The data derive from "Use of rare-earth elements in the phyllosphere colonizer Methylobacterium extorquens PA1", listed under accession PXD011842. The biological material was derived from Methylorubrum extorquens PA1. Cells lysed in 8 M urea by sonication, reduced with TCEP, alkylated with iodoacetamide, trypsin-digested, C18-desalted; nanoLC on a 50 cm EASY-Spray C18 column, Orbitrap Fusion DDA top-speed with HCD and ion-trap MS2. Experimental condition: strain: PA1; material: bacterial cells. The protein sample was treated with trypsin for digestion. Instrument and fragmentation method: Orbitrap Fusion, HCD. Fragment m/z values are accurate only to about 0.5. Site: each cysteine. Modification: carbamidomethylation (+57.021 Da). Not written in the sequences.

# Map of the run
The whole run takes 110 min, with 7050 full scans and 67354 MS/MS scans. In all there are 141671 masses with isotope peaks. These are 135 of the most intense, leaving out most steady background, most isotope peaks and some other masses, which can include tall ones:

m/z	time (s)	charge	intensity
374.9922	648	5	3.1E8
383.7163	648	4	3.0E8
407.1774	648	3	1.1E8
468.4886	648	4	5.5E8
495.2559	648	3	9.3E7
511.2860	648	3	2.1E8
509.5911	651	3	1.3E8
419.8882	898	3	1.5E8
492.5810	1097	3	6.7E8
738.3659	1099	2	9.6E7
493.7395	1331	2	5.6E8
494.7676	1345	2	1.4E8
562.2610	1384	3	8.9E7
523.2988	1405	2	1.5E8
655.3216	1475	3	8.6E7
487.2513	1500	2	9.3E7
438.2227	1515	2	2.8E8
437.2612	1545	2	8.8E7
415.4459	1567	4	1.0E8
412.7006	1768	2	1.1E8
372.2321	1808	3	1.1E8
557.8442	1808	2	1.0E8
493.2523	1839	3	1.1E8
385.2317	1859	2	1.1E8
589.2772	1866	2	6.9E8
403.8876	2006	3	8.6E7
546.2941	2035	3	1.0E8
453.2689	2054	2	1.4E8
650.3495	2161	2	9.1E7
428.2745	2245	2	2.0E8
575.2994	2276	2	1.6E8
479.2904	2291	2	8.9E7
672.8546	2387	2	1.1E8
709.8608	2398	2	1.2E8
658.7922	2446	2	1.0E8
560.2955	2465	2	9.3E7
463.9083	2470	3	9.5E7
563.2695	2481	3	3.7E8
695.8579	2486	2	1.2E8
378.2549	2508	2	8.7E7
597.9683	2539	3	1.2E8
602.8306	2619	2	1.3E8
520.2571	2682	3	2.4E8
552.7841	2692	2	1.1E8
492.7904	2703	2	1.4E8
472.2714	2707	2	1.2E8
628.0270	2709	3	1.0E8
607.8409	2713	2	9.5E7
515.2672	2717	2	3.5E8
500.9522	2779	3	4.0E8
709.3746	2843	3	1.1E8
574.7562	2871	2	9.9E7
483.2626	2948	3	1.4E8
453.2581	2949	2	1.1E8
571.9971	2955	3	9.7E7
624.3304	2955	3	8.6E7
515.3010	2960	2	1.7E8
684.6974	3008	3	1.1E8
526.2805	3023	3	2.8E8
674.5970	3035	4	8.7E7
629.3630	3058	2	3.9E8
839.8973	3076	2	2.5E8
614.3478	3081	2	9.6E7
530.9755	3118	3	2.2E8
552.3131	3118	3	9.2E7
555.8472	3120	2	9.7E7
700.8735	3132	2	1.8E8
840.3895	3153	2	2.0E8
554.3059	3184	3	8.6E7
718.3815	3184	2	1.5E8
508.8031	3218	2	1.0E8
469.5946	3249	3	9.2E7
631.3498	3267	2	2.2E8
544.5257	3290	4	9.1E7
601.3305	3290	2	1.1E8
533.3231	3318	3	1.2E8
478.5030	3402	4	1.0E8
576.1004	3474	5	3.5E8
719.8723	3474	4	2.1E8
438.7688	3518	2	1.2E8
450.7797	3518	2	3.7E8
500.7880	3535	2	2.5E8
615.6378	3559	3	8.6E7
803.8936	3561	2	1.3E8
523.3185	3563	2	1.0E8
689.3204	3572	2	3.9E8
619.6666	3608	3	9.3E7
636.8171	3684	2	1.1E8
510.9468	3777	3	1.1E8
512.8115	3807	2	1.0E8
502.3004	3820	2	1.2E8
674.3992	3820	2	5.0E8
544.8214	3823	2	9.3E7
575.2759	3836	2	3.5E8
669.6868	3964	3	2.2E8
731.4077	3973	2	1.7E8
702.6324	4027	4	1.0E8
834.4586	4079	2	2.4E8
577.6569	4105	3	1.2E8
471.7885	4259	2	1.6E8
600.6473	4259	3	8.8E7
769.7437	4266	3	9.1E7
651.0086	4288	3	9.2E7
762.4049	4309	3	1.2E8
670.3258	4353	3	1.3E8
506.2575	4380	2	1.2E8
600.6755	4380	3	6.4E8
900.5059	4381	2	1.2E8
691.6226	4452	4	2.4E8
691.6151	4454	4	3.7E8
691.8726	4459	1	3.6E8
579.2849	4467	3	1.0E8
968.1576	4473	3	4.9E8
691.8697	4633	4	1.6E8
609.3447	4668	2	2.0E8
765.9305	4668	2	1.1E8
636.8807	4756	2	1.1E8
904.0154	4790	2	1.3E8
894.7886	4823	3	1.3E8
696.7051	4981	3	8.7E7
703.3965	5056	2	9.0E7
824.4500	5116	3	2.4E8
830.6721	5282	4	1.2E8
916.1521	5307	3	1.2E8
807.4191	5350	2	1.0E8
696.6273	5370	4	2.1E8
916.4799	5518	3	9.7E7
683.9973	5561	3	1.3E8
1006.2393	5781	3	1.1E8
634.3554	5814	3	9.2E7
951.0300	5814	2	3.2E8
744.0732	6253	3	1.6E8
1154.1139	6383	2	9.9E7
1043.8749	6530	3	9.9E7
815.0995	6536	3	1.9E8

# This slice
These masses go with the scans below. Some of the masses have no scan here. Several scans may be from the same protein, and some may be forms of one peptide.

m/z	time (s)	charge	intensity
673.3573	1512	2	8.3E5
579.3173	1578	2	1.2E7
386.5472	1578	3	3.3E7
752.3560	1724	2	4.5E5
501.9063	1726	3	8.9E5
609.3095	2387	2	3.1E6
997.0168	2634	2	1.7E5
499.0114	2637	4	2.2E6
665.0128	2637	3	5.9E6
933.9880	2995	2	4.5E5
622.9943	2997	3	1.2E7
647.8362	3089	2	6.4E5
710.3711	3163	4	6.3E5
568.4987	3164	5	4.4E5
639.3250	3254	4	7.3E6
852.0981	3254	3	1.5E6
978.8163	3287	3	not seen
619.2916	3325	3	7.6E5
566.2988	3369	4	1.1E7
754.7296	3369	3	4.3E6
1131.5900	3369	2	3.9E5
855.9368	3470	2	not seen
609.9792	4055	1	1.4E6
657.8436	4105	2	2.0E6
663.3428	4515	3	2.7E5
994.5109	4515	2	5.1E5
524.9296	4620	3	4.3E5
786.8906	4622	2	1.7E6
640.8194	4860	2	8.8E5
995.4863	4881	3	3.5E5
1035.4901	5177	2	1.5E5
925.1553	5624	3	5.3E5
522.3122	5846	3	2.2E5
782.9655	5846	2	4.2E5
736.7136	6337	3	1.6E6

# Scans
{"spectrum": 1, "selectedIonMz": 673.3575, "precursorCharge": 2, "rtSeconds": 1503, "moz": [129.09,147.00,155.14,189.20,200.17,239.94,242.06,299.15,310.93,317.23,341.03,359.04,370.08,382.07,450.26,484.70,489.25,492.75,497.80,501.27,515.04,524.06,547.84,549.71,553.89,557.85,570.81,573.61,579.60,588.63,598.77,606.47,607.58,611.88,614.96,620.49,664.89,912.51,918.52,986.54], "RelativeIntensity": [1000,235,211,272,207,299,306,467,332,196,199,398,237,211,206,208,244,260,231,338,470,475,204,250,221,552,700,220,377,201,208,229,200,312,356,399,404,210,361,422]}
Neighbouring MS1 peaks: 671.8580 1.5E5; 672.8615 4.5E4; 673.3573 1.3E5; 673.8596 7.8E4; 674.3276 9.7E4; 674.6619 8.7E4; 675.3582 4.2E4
Peaks accounted for: no ion series assigned
Candidates: unidentified

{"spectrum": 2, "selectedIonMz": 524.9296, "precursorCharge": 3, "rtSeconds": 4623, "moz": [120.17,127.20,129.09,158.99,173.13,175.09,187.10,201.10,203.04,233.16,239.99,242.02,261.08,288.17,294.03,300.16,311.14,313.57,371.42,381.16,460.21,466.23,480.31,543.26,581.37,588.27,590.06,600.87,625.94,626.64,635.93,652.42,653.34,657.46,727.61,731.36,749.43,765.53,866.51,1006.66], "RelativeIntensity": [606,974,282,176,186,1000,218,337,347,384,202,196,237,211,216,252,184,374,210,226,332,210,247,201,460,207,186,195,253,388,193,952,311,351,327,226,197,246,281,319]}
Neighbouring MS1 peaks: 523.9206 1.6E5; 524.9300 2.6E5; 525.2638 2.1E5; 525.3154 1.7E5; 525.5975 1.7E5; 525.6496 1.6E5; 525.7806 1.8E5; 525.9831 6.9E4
Peaks accounted for: 120.17 is imm F, 129.09 is y1-H2O, 158.99 is imm W, 175.09 is a2, 203.04 is b2, 460.21 is b5-H2O, 480.31 is y3, 581.37 is y4, 590.06 is y11-H2O++, 652.42 is y5, 653.34 is y5 isotope, 765.53 is y6, 866.51 is y7
Candidates: {"AMSSTASATLATWFK": 0.99}

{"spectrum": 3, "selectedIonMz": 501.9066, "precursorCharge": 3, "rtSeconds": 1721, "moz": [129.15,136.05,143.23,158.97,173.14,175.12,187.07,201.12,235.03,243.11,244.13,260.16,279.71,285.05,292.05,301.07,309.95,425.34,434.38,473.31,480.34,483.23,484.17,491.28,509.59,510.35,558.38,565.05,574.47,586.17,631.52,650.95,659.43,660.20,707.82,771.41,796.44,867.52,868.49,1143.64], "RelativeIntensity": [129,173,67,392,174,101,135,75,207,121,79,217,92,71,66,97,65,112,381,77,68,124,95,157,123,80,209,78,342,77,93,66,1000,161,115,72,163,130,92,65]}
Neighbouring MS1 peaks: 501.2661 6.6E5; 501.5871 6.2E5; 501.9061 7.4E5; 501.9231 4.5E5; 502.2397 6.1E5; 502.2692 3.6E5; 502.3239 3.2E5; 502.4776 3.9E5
Peaks accounted for: 158.97 is a2, 175.12 is y1, 187.07 is b2, 473.31 is y4-H2O, 491.28 is y4, 509.59 is y8++, 574.47 is y9++, 586.17 is y5-H2O, 659.43 is y11++, 771.41 is b7
Candidates: {"DAGLEEREISNDR": 0.99}

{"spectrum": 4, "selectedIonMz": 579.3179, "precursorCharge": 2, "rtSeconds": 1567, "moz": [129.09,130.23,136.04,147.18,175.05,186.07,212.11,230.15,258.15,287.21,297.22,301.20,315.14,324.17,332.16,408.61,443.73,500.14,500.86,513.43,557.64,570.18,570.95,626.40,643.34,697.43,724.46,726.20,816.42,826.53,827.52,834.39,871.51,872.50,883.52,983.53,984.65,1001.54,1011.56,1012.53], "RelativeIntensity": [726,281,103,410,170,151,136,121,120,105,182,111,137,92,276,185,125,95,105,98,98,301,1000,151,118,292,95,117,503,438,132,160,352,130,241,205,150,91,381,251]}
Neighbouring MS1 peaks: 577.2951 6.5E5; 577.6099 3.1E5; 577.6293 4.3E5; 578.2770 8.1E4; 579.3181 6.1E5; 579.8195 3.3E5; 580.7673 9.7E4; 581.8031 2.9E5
Peaks accounted for: 129.09 is b2, 147.18 is y1, 258.15 is y2-NH3, 332.16 is y3, 513.43 is b5, 570.18 is p-H2O++, 626.40 is b6, 697.43 is b7, 826.53 is b8, 827.52 is b8 isotope, 883.52 is b9, 983.53 is a10, 1011.56 is b10
Candidates: {"AGLRDLAEGQK": 0.99}

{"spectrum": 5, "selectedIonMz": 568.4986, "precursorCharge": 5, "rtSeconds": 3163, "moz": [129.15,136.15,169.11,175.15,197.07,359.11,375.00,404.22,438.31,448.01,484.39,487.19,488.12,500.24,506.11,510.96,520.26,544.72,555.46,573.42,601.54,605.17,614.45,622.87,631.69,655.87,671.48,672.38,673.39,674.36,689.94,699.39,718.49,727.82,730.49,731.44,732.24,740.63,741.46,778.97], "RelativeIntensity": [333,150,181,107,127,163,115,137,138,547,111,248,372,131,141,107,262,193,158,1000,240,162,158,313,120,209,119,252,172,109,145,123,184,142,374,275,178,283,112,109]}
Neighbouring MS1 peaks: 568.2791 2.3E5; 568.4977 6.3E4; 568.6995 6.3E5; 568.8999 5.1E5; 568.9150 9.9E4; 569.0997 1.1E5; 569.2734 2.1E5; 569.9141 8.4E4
Peaks accounted for: 129.15 is a2, 136.15 is imm Y, 175.15 is y1, 359.11 is y3, 488.12 is y4, 573.42 is y10++, 601.54 is y5, 622.87 is b18+++ or y11++, 671.48 is y12++, 689.94 is b13-H2O++, 730.49 is y6
Candidates: {"GVKIDYINPHATSTPVGDDKEIEAIR": 0.90}

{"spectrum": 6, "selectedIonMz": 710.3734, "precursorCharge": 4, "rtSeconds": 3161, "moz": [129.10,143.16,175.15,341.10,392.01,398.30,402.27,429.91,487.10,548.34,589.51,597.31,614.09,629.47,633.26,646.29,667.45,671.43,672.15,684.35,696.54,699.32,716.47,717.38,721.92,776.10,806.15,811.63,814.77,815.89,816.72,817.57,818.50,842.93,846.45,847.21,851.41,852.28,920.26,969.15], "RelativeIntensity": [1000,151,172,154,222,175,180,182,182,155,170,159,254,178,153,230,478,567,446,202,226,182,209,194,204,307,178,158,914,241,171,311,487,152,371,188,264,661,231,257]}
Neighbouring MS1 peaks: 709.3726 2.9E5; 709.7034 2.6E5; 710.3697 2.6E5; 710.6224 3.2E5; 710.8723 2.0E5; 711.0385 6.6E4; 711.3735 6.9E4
Peaks accounted for: 129.10 is a2, 143.16 is b3++, 175.15 is y1, 398.30 is b4, 429.91 is y7++, 671.43 is y12++, 684.35 is y19+++, 699.32 is b13++, 721.92 is y13++ or y20+++, 776.10 is y21+++, 814.77 is y22+++, 851.41 is y16++ or b24+++, 852.28 is y23+++, 920.26 is y17++
Candidates: {"GVKIDYINPHATSTPVGDDKEIEAIR": 0.99}

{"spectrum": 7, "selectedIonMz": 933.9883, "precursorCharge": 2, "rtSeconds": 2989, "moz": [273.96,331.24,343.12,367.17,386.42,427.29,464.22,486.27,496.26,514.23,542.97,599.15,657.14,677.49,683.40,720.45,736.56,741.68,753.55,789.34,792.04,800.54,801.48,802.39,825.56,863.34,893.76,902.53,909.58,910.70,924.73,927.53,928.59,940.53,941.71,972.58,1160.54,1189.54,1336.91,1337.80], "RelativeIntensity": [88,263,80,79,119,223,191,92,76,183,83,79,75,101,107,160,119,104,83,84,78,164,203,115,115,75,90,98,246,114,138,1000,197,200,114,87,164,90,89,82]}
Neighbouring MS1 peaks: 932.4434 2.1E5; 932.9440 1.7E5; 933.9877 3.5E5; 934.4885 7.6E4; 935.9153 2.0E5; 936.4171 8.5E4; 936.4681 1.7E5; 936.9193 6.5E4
Peaks accounted for: 331.24 is y2, 386.42 is b4, 486.27 is a6, 496.26 is b6-H2O, 514.23 is b6, 677.49 is y12++, 683.40 is y6-H2O, 741.68 is y14++, 825.56 is b9, 909.58 is y8-H2O, 910.70 is y8-H2O isotope, 927.53 is y8, 928.59 is y8 isotope, 940.53 is b10, 941.71 is b10 isotope
Candidates: {"SQVAGAPTIDPEGVVDRR": 0.90}

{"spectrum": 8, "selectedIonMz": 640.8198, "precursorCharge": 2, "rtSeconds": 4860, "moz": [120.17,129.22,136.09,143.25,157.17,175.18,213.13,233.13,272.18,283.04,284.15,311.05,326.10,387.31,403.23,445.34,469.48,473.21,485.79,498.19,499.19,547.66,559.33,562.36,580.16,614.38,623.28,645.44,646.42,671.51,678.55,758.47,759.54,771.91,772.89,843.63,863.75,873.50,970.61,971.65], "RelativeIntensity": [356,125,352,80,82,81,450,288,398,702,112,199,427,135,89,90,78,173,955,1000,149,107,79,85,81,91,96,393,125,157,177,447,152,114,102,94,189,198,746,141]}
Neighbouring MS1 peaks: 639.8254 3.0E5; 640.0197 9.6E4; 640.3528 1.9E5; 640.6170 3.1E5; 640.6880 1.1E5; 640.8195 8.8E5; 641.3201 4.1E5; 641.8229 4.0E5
Peaks accounted for: 120.17 is imm F, 157.17 is y1-H2O, 175.18 is y1, 272.18 is y2, 283.04 is a2, 311.05 is b2, 485.79 is y8++, 498.19 is y4, 499.19 is y4 isotope, 559.33 is y9++, 645.44 is y5, 646.42 is y5 isotope, 758.47 is y6, 759.54 is y6 isotope, 873.50 is y7, 970.61 is y8, 971.65 is y8 isotope
Candidates: {"YFPDLFPEPR": 0.99}

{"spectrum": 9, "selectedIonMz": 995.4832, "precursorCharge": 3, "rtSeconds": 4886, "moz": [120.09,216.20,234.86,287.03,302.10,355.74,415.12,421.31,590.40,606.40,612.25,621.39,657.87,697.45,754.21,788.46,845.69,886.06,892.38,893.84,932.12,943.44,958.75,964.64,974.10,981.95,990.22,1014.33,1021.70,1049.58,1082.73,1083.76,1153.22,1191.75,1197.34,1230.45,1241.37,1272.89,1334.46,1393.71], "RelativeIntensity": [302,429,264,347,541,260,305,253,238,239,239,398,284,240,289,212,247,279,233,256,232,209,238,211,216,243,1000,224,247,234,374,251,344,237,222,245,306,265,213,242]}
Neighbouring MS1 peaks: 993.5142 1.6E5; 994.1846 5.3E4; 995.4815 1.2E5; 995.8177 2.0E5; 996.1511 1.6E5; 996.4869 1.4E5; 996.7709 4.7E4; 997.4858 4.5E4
Peaks accounted for: 120.09 is imm F, 216.20 is b2, 287.03 is b3, 302.10 is y3, 415.12 is b4, 697.45 is y14++, 892.38 is y8, 964.64 is y19-H2O++, 1082.73 is y21++, 1153.22 is b23++, 1191.75 is y23-H2O++, 1393.71 is y14
Candidates: {"[+43.0058]-DGAQLGHVMSNSFGFGGTNATLVLKHPDA": 0.30}

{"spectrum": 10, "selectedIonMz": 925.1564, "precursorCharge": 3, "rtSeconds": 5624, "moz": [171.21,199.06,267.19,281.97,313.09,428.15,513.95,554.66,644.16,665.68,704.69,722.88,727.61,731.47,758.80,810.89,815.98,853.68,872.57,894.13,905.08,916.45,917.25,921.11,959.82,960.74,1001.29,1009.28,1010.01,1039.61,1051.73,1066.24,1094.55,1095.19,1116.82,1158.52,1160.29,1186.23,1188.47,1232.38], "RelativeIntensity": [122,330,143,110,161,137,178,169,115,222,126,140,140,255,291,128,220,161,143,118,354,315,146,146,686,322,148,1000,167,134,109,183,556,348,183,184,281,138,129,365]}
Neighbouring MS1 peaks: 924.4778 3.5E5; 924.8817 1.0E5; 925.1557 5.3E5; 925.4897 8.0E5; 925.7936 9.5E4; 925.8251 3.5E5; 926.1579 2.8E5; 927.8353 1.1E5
Peaks accounted for: 171.21 is a2, 199.06 is b2, 644.16 is b7 or y5, 731.47 is y6, 815.98 is y15++, 872.57 is y16++, 916.45 is y17++, 959.82 is y18++ or y8, 1009.28 is y19++, 1094.55 is y21++, 1188.47 is y23++
Candidates: {"VVISGMGIVSSIGNNTGEVLDSLREAR": 0.90}

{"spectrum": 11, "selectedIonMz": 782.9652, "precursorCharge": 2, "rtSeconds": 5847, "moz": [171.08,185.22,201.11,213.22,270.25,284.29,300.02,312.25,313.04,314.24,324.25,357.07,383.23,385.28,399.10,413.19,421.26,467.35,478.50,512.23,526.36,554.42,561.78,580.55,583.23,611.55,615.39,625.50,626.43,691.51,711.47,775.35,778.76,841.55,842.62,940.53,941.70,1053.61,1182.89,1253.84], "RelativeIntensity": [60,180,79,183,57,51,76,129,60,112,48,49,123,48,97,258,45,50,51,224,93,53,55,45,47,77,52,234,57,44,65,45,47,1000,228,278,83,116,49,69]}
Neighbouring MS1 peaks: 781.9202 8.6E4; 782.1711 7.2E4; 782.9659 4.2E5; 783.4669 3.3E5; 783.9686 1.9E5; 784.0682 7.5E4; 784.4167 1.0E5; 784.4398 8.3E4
Peaks accounted for: 185.22 is a2, 213.22 is b2, 284.29 is a3, 312.25 is b3, 383.23 is b4, 421.26 is y8++, 512.23 is b5, 625.50 is b6, 626.43 is b6 isotope, 841.55 is y8, 842.62 is y8 isotope, 940.53 is y9, 941.70 is y9 isotope, 1053.61 is y10, 1253.84 is y12
Candidates: {"IVVAELVPAVAAWAR": 0.90}

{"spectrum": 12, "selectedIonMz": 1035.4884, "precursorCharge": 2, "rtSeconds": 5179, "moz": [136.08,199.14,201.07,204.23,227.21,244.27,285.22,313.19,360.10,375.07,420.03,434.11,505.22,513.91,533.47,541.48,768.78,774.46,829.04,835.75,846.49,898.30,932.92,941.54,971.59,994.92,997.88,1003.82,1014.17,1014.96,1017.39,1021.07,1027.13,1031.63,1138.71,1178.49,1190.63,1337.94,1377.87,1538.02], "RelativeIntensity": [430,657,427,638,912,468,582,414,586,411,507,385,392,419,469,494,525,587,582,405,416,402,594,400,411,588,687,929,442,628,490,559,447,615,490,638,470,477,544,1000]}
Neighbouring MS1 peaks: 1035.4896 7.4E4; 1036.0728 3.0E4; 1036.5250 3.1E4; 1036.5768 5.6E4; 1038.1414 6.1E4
Peaks accounted for: 136.08 is imm Y, 204.23 is y2, 533.47 is y5 or b6, 971.59 is y18++, 1377.87 is y13, 1538.02 is y14
Candidates: {"GAGAYICGEESSLIESLEGK": 0.90}

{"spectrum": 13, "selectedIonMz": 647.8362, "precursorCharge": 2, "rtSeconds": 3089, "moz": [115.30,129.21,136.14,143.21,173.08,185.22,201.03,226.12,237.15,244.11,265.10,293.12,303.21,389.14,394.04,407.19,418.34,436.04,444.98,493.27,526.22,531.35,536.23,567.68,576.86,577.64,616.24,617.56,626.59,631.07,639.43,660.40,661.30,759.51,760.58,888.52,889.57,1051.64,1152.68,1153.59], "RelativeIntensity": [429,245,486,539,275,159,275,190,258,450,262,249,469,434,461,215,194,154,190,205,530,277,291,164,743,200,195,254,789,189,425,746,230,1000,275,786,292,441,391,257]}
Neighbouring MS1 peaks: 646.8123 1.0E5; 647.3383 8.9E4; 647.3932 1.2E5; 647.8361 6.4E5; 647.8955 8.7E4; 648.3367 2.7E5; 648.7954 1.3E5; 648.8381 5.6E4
Peaks accounted for: 129.21 is y1-H2O, 136.14 is imm Y, 143.21 is b1, 226.12 is b2-H2O, 244.11 is b2, 303.21 is y2, 389.14 is b3-H2O, 407.19 is b3, 418.34 is y3, 444.98 is y7++, 526.22 is y8++, 531.35 is y4, 536.23 is b4, 576.86 is y9++, 660.40 is y5, 661.30 is y5 isotope, 759.51 is y6, 760.58 is y6 isotope, 888.52 is y7, 889.57 is y7 isotope, 1051.64 is y8, 1152.68 is y9, 1153.59 is y9 isotope
Candidates: {"[+43.0058]-VTYEVEIDRK": 0.85}

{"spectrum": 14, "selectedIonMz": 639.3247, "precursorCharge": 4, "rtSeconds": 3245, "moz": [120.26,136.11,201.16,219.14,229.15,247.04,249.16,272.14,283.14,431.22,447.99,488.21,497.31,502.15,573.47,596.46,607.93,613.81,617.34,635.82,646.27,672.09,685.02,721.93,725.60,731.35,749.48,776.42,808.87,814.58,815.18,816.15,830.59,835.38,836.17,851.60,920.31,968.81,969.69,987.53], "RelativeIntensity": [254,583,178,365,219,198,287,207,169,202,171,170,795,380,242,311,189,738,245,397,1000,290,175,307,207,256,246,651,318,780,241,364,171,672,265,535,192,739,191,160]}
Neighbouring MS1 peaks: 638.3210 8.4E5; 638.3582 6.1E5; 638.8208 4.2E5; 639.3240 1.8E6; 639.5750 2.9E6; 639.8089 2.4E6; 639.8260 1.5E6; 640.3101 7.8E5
Compared with scan 6, the neutral mass is about 284.19 Da lighter. The peaks in common include that scan's y17++, y21+++ and y22+++.
Peaks accounted for: 136.11 is imm Y, 201.16 is a2, 229.15 is b2, 447.99 is y12+++, 488.21 is y4, 573.47 is y10++, 646.27 is y18+++, 721.93 is y13++ or y20+++, 776.42 is y21+++, 814.58 is y22+++, 816.15 is y15++, 835.38 is b7-H2O, 851.60 is y16++, 920.31 is y17++, 968.81 is y18++
Candidates: {"IDYINPHATSTPVGDDKEIEAIR": 0.90}

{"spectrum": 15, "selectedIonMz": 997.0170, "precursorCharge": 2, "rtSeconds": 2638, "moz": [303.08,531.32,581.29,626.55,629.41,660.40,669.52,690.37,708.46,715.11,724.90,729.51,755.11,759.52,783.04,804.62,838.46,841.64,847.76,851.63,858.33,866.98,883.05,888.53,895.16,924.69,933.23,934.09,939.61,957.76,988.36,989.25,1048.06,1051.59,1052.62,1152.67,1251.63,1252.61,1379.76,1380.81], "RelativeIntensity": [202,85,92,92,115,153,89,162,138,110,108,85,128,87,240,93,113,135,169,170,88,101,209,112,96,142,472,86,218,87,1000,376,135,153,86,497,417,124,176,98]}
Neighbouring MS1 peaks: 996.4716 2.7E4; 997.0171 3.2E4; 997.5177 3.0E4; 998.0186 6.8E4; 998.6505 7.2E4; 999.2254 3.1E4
Relative to scan 13, this peptide measures about 698.36 Da heavier. Recurring here: scan 13's y4, y5, y6, y7, y8 and y9.
Peaks accounted for: 531.32 is y4, 626.55 is y10++, 660.40 is y5, 690.37 is y11++, 759.52 is y6, 783.04 is y13++, 838.46 is y14-H2O++, 847.76 is y14++, 883.05 is y15++, 888.53 is y7, 939.61 is y16++, 988.36 is p-H2O++, 1051.59 is y8, 1052.62 is y8 isotope, 1152.67 is y9, 1251.63 is y10, 1252.61 is y10 isotope, 1379.76 is y11, 1380.81 is y11 isotope
Candidates: {"DLAEGQKVTYEVEIDRK": 0.99}

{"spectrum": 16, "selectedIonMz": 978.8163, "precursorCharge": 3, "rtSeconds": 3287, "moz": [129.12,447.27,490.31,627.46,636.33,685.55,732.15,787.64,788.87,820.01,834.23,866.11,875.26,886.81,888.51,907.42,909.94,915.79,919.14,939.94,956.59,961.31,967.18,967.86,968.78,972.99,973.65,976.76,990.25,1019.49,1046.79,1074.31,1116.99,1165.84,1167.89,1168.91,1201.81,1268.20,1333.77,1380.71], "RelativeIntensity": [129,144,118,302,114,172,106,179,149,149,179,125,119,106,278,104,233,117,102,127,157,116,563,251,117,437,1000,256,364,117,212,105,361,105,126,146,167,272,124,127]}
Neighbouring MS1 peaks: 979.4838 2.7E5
Peaks accounted for: 627.46 is y11++, 685.55 is b6-H2O, 732.15 is b14-H2O++, 909.94 is b17++, 956.59 is y9, 990.25 is b18++, 1046.79 is b19++, 1116.99 is y21++, 1167.89 is b22++, 1380.71 is b26++
Candidates: {"IRGVNYSISSACATSNHCIGNAAEIIR": 0.90}

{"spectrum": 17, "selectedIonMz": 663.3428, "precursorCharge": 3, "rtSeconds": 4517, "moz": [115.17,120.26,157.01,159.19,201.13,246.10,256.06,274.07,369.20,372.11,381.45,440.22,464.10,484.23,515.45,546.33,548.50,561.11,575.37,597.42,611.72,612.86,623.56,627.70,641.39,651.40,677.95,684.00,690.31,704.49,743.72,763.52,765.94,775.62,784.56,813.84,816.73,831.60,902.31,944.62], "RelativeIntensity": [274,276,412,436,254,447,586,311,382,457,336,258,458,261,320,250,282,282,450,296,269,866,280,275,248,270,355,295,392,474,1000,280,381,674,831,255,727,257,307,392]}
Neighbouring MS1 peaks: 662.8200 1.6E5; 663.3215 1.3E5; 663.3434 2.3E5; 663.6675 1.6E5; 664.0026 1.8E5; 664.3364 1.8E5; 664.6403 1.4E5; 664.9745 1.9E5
Peaks accounted for: 159.19 is a2, 246.10 is a3, 256.06 is b3-H2O, 274.07 is b3, 369.20 is b4-H2O, 623.56 is b13++, 684.00 is y14-H2O++, 743.72 is y7, 902.31 is b9, 944.62 is y9
Candidates: {"DASICGLGQAASNPVSTVIK": 0.60}

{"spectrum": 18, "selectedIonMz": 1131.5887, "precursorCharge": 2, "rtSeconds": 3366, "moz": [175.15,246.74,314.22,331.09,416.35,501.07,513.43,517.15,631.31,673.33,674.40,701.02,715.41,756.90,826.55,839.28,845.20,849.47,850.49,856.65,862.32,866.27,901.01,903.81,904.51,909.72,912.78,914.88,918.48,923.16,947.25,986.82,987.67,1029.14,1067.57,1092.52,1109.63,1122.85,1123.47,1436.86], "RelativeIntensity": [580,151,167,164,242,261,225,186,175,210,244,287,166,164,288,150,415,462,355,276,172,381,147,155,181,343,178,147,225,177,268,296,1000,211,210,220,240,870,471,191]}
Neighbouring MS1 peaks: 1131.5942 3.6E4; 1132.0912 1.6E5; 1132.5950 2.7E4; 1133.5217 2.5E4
Compared with scan 4, the neutral mass is about 1104.54 Da heavier. Recurring here: that scan's b5 and b8. Moved by the same mass: scan 4's y3 to 1436.86 (y12 here).
Peaks accounted for: 175.15 is y1, 513.43 is b5, 631.31 is y5, 826.55 is b8, 866.27 is b16++, 1067.57 is y18++, 1122.85 is p-H2O++, 1436.86 is y12
Candidates: {"AGLRDLAEGQKVTYEVEIDR": 0.90}

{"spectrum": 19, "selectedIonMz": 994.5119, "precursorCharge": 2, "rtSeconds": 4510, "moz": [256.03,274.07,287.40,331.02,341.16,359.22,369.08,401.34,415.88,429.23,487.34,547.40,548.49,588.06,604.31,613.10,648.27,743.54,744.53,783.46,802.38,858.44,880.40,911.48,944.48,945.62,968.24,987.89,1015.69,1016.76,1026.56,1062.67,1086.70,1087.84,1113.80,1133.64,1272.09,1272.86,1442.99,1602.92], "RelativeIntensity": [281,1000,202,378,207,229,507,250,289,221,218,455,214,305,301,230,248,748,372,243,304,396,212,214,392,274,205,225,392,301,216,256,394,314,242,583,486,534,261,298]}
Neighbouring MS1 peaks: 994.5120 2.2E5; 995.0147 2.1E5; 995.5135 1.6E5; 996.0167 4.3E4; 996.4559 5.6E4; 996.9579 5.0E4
Peaks accounted for: 256.03 is b3-H2O, 274.07 is b3, 359.22 is a4 or y3, 547.40 is y5, 548.49 is y5 isotope, 604.31 is b6, 743.54 is y7, 744.53 is y7 isotope, 858.44 is y17++, 944.48 is y9, 945.62 is y9 isotope, 1015.69 is y10, 1016.76 is y10 isotope, 1026.56 is b11-H2O, 1086.70 is y11, 1087.84 is y11 isotope
Candidates: {"DASICGLGQAASNPVSTVIK": 0.90}

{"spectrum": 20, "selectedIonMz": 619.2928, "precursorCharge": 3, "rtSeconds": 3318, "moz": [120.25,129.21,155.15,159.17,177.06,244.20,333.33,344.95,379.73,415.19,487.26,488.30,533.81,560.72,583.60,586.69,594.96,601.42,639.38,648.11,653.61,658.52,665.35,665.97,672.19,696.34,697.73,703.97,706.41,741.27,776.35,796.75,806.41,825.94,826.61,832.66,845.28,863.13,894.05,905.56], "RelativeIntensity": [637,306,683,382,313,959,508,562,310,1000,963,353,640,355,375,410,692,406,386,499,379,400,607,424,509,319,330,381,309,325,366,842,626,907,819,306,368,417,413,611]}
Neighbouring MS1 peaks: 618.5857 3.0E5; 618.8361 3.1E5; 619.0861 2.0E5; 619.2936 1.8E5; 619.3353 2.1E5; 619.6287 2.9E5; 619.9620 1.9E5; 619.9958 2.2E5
Peaks accounted for: 159.17 is imm W, 415.19 is y5, 672.19 is b11++, 741.27 is y14++, 863.13 is y16++
Candidates: {"MNEWVHLETSDVPGGGK": 0.90}

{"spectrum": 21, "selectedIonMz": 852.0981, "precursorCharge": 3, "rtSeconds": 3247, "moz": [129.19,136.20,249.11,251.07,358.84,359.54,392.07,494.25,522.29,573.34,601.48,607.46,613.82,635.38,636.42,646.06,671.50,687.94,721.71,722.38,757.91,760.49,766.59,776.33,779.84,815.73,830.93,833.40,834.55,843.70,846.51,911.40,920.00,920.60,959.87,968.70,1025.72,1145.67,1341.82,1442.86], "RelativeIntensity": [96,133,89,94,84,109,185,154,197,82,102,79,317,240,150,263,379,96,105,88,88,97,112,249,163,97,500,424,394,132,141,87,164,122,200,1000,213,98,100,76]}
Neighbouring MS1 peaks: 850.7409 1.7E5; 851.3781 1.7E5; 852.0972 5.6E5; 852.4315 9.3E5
Same neutral mass as scan 14, in a different charge state and at about the same time. Shared peaks include scan 14's y10++, y17++, y18++ and y21+++.
Peaks accounted for: 136.20 is imm Y, 358.84 is b6++, 359.54 is y3, 392.07 is b3, 573.34 is y10++, 601.48 is y5, 607.46 is b11++, 613.82 is y17+++, 671.50 is y12++, 776.33 is y21+++, 846.51 is p-H2O+++, 920.00 is y17++, 959.87 is y18-H2O++, 968.70 is y18++, 1025.72 is b9 or y19++, 1145.67 is y10, 1341.82 is y12, 1442.86 is y13
Candidates: {"IDYINPHATSTPVGDDKEIEAIR": 0.90}

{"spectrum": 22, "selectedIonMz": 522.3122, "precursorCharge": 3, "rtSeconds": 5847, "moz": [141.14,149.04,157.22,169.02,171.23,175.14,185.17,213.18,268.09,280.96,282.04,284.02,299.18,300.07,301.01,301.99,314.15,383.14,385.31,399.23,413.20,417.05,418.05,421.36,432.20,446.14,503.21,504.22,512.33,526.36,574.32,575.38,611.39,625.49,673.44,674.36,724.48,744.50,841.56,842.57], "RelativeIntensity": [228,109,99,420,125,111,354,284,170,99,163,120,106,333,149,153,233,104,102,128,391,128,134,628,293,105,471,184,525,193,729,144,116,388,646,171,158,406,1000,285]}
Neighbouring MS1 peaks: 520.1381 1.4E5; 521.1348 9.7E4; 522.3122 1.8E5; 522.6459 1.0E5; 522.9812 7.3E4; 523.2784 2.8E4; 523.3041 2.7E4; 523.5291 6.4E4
Same neutral mass as scan 11, in a different charge state and at about the same time. Recurring here: that scan's b2, b4, b5, b6, y8 and y8++.
Peaks accounted for: 175.14 is y1, 185.17 is a2, 213.18 is b2, 383.14 is b4, 421.36 is y8++, 432.20 is y3, 503.21 is y4, 504.22 is y4 isotope, 512.33 is b5, 574.32 is y5, 575.38 is y5 isotope, 625.49 is b6, 673.44 is y6, 674.36 is y6 isotope, 724.48 is b7, 744.50 is y7, 841.56 is y8, 842.57 is y8 isotope
Candidates: {"IVVAELVPAVAAWAR": 0.99}

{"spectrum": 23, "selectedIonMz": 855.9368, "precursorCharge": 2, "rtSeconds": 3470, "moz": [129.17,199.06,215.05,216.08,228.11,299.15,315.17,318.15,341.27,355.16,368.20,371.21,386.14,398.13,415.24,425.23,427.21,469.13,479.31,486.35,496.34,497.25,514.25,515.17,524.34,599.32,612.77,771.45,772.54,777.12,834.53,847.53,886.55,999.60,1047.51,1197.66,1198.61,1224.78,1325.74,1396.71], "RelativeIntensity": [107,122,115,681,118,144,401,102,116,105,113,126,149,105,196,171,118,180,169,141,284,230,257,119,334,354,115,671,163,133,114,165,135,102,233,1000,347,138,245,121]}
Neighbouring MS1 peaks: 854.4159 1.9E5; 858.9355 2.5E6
Compared with scan 7, the neutral mass is about 156.10 Da lighter. Shared peaks include scan 7's b4 and b6. Moved by the same mass, divided by the ion's charge: scan 7's y8 to 771.45 (y7 here), y12++ to 599.32 (y11++ here).
Peaks accounted for: 199.06 is b2-NH3, 216.08 is b2, 315.17 is b3, 368.20 is b4-H2O, 371.21 is y3-H2O, 386.14 is b4, 415.24 is a5, 425.23 is b5-H2O, 486.35 is a6, 496.34 is b6-H2O, 514.25 is b6, 515.17 is b6 isotope, 599.32 is y11++, 771.45 is y7, 772.54 is y7 isotope, 886.55 is y8, 999.60 is y9, 1197.66 is y11, 1198.61 is y11 isotope, 1325.74 is y13, 1396.71 is y14
Candidates: {"SQVAGAPTIDPEGVVDR": 0.90}

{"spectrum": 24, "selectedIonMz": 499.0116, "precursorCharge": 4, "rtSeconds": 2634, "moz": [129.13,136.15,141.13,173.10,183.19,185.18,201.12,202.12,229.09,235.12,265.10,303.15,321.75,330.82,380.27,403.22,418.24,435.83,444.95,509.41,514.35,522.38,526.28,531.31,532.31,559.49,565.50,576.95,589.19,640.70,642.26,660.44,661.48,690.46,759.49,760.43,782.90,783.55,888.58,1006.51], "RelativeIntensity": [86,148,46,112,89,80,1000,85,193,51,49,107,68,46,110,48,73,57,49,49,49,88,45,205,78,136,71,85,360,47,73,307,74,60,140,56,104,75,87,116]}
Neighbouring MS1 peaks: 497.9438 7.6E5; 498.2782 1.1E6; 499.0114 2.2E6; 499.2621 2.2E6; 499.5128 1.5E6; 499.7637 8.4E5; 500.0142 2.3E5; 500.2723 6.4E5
The same neutral mass as scan 15, in a different charge state and at about the same time. The peaks in common include that scan's y4, y5, y6, y7, y11++ and y13++.
Peaks accounted for: 129.13 is y1-H2O, 136.15 is imm Y, 201.12 is a2, 229.09 is b2, 303.15 is y2, 330.82 is y5++, 380.27 is y6++, 418.24 is y3, 444.95 is y7++, 514.35 is y4-NH3, 522.38 is y13+++, 526.28 is y8++, 531.31 is y4, 532.31 is y4 isotope, 559.49 is y14-H2O+++, 565.50 is y14+++, 576.95 is y9++, 589.19 is y15+++, 642.26 is y5-H2O, 660.44 is y5, 661.48 is y5 isotope, 690.46 is y11++, 759.49 is y6, 760.43 is y6 isotope, 782.90 is y13++, 888.58 is y7
Candidates: {"DLAEGQKVTYEVEIDRK": 0.99}

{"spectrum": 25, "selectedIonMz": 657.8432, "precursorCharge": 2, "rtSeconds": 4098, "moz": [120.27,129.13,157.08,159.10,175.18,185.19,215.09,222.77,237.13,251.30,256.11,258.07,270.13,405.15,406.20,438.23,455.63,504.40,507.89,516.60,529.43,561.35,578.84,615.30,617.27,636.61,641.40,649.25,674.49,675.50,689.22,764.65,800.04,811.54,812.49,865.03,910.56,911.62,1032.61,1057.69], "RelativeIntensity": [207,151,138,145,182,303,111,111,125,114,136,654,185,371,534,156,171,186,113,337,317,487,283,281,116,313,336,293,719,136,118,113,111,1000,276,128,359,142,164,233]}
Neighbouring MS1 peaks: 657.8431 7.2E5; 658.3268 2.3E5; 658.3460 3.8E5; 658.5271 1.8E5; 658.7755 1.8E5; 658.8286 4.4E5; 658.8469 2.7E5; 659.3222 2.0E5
Peaks accounted for: 120.27 is imm F, 157.08 is y1-H2O, 159.10 is b1, 175.18 is y1, 258.07 is b2, 405.15 is b3, 406.20 is y7++, 504.40 is b4, 529.43 is y9++, 561.35 is y5, 578.84 is y10++, 641.40 is b5, 649.25 is p-H2O++, 674.49 is y6, 675.50 is y6 isotope, 811.54 is y7, 812.49 is y7 isotope, 910.56 is y8, 911.62 is y8 isotope, 1057.69 is y9
Candidates: {"[+43.0058]-DVFVHISAVER": 0.85}

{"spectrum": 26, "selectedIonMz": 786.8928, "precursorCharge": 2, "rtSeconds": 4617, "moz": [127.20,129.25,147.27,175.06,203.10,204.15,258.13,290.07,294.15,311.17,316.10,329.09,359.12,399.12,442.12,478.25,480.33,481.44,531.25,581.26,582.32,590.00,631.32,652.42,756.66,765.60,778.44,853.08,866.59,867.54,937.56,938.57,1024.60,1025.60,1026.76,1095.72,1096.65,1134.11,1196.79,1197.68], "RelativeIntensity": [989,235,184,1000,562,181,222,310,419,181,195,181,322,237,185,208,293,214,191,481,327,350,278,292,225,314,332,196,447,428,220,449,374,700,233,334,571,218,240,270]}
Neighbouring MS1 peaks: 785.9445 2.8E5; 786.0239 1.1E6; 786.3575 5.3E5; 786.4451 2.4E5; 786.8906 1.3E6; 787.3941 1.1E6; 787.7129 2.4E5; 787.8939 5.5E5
Same neutral mass as scan 2, in a different charge state and at about the same time. The peaks in common include that scan's b2, y3, y4, y5, y6 and y7.
Peaks accounted for: 129.25 is y1-H2O, 147.27 is y1, 175.06 is a2, 203.10 is b2, 290.07 is b3, 294.15 is y2, 359.12 is b4-H2O, 478.25 is b5, 480.33 is y3, 531.25 is b6-H2O, 581.26 is y4, 652.42 is y5, 765.60 is y6, 866.59 is y7, 937.56 is y8, 1024.60 is y9, 1095.72 is y10, 1196.79 is y11
Candidates: {"AMSSTASATLATWFK": 0.99}

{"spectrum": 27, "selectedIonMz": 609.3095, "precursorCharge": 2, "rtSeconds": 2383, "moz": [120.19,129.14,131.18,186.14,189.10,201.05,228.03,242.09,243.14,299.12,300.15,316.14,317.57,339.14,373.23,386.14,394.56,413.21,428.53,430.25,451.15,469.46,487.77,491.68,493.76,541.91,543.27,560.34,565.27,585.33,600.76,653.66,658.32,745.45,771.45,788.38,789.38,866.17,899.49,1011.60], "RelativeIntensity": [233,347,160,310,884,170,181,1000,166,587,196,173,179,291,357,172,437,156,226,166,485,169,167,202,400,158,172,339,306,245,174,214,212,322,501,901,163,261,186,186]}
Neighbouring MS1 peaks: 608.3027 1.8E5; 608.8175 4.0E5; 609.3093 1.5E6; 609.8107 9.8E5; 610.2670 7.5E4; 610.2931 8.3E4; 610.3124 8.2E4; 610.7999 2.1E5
Peaks accounted for: no ion series assigned
Candidates: no reliable match

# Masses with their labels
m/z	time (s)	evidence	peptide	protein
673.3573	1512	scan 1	no label	-
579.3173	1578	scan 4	AGLRDLAEGQK	Cold-shock DNA-binding domain protein (A0A2N9AW19)
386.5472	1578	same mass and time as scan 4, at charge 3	AGLRDLAEGQK	Cold-shock DNA-binding domain protein (A0A2N9AW19)
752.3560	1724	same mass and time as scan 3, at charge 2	DAGLEEREISNDR	3-oxoacyl-[acyl-carrier-protein] synthase 1 (A0A1S1P8F4)
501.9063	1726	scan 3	DAGLEEREISNDR	3-oxoacyl-[acyl-carrier-protein] synthase 1 (A0A1S1P8F4)
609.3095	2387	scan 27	no label	-
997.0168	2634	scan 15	DLAEGQKVTYEVEIDRK	Cold-shock DNA-binding domain protein (A0A2N9AW19)
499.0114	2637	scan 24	DLAEGQKVTYEVEIDRK	Cold-shock DNA-binding domain protein (A0A2N9AW19)
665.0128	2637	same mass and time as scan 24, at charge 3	DLAEGQKVTYEVEIDRK	Cold-shock DNA-binding domain protein (A0A2N9AW19)
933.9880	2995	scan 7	SQVAGAPTIDPEGVVDRR	3-oxoacyl-[acyl-carrier-protein] synthase 1 (A0A1S1P8F4)
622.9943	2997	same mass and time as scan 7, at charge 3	SQVAGAPTIDPEGVVDRR	3-oxoacyl-[acyl-carrier-protein] synthase 1 (A0A1S1P8F4)
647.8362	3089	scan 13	[+43.0058]-VTYEVEIDRK	Cold-shock DNA-binding domain protein (A0A2N9AW19)
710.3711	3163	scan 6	GVKIDYINPHATSTPVGDDKEIEAIR	3-oxoacyl-[acyl-carrier-protein] synthase 1 (A0A1S1P8F4)
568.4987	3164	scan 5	GVKIDYINPHATSTPVGDDKEIEAIR	3-oxoacyl-[acyl-carrier-protein] synthase 1 (A0A1S1P8F4)
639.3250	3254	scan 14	IDYINPHATSTPVGDDKEIEAIR	3-oxoacyl-[acyl-carrier-protein] synthase 1 (A0A1S1P8F4)
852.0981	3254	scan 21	IDYINPHATSTPVGDDKEIEAIR	3-oxoacyl-[acyl-carrier-protein] synthase 1 (A0A1S1P8F4)
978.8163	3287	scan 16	IRGVNYSISSACATSNHCIGNAAEIIR	3-oxoacyl-[acyl-carrier-protein] synthase 1 (A0A1S1P8F4)
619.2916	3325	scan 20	MNEWVHLETSDVPGGGK	Spermidine synthase (A0AAX3WAA2)
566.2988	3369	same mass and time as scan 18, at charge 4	AGLRDLAEGQKVTYEVEIDR	Cold-shock DNA-binding domain protein (A0A2N9AW19)
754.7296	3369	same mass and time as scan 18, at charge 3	AGLRDLAEGQKVTYEVEIDR	Cold-shock DNA-binding domain protein (A0A2N9AW19)
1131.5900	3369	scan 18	AGLRDLAEGQKVTYEVEIDR	Cold-shock DNA-binding domain protein (A0A2N9AW19)
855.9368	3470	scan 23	SQVAGAPTIDPEGVVDR	3-oxoacyl-[acyl-carrier-protein] synthase 1 (A0A1S1P8F4)
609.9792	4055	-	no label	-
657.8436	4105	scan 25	[+43.0058]-DVFVHISAVER	Cold-shock DNA-binding domain protein (A0A2N9AW19)
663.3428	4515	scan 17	DASICGLGQAASNPVSTVIK (uncertain)	Tungsten-containing formate dehydrogenase beta subunit (Q8KTI8), if the peptide is right
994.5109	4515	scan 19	DASICGLGQAASNPVSTVIK	Tungsten-containing formate dehydrogenase beta subunit (Q8KTI8)
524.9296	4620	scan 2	AMSSTASATLATWFK	3-oxoacyl-[acyl-carrier-protein] synthase 1 (A0A1S1P8F4)
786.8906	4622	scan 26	AMSSTASATLATWFK	3-oxoacyl-[acyl-carrier-protein] synthase 1 (A0A1S1P8F4)
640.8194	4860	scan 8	YFPDLFPEPR	Tungsten-containing formate dehydrogenase beta subunit (Q8KTI8)
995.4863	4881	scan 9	[+43.0058]-DGAQLGHVMSNSFGFGGTNATLVLKHPDA (only a guess)	3-oxoacyl-[acyl-carrier-protein] synthase 1 (A0A1S1P8F4), if the peptide is right
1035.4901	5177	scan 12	GAGAYICGEESSLIESLEGK	Tungsten-containing formate dehydrogenase beta subunit (Q8KTI8)
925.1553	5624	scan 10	VVISGMGIVSSIGNNTGEVLDSLREAR	3-oxoacyl-[acyl-carrier-protein] synthase 1 (A0A1S1P8F4)
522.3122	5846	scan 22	IVVAELVPAVAAWAR	Spermidine synthase (A0AAX3WAA2)
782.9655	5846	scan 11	IVVAELVPAVAAWAR	Spermidine synthase (A0AAX3WAA2)
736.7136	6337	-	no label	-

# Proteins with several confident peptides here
- Scans 2, 3, 5, 6, 7, 10, 14, 16, 21, 23 and 26: 8 peptides of 3-oxoacyl-[acyl-carrier-protein] synthase 1 (BK022_06490, A0A1S1P8F4, Methylorubrum extorquens). These scans cover residues 4-30, 46-63, 85-97, 135-176 and 288-313 of its 408 residues. Scan 9 may belong here too.
- Scans 4, 13, 15, 18, 24 and 25: 5 peptides of Cold-shock DNA-binding domain protein (TK0001_4950, A0A2N9AW19, Methylorubrum extorquens). These scans cover residues 153-184 of its 196 residues.
- Scans 8, 12 and 19: 3 peptides of Tungsten-containing formate dehydrogenase beta subunit (Q8KTI8, Methylorubrum extorquens). These scans cover residues 325-344 and 538-567 of its 572 residues. Scan 17 may belong here too.
- Scans 11, 20 and 22: 2 peptides of Spermidine synthase (KEC54_15595, A0AAX3WAA2, Methylorubrum extorquens). These scans cover residues 1-17 and 89-103 of its 223 residues.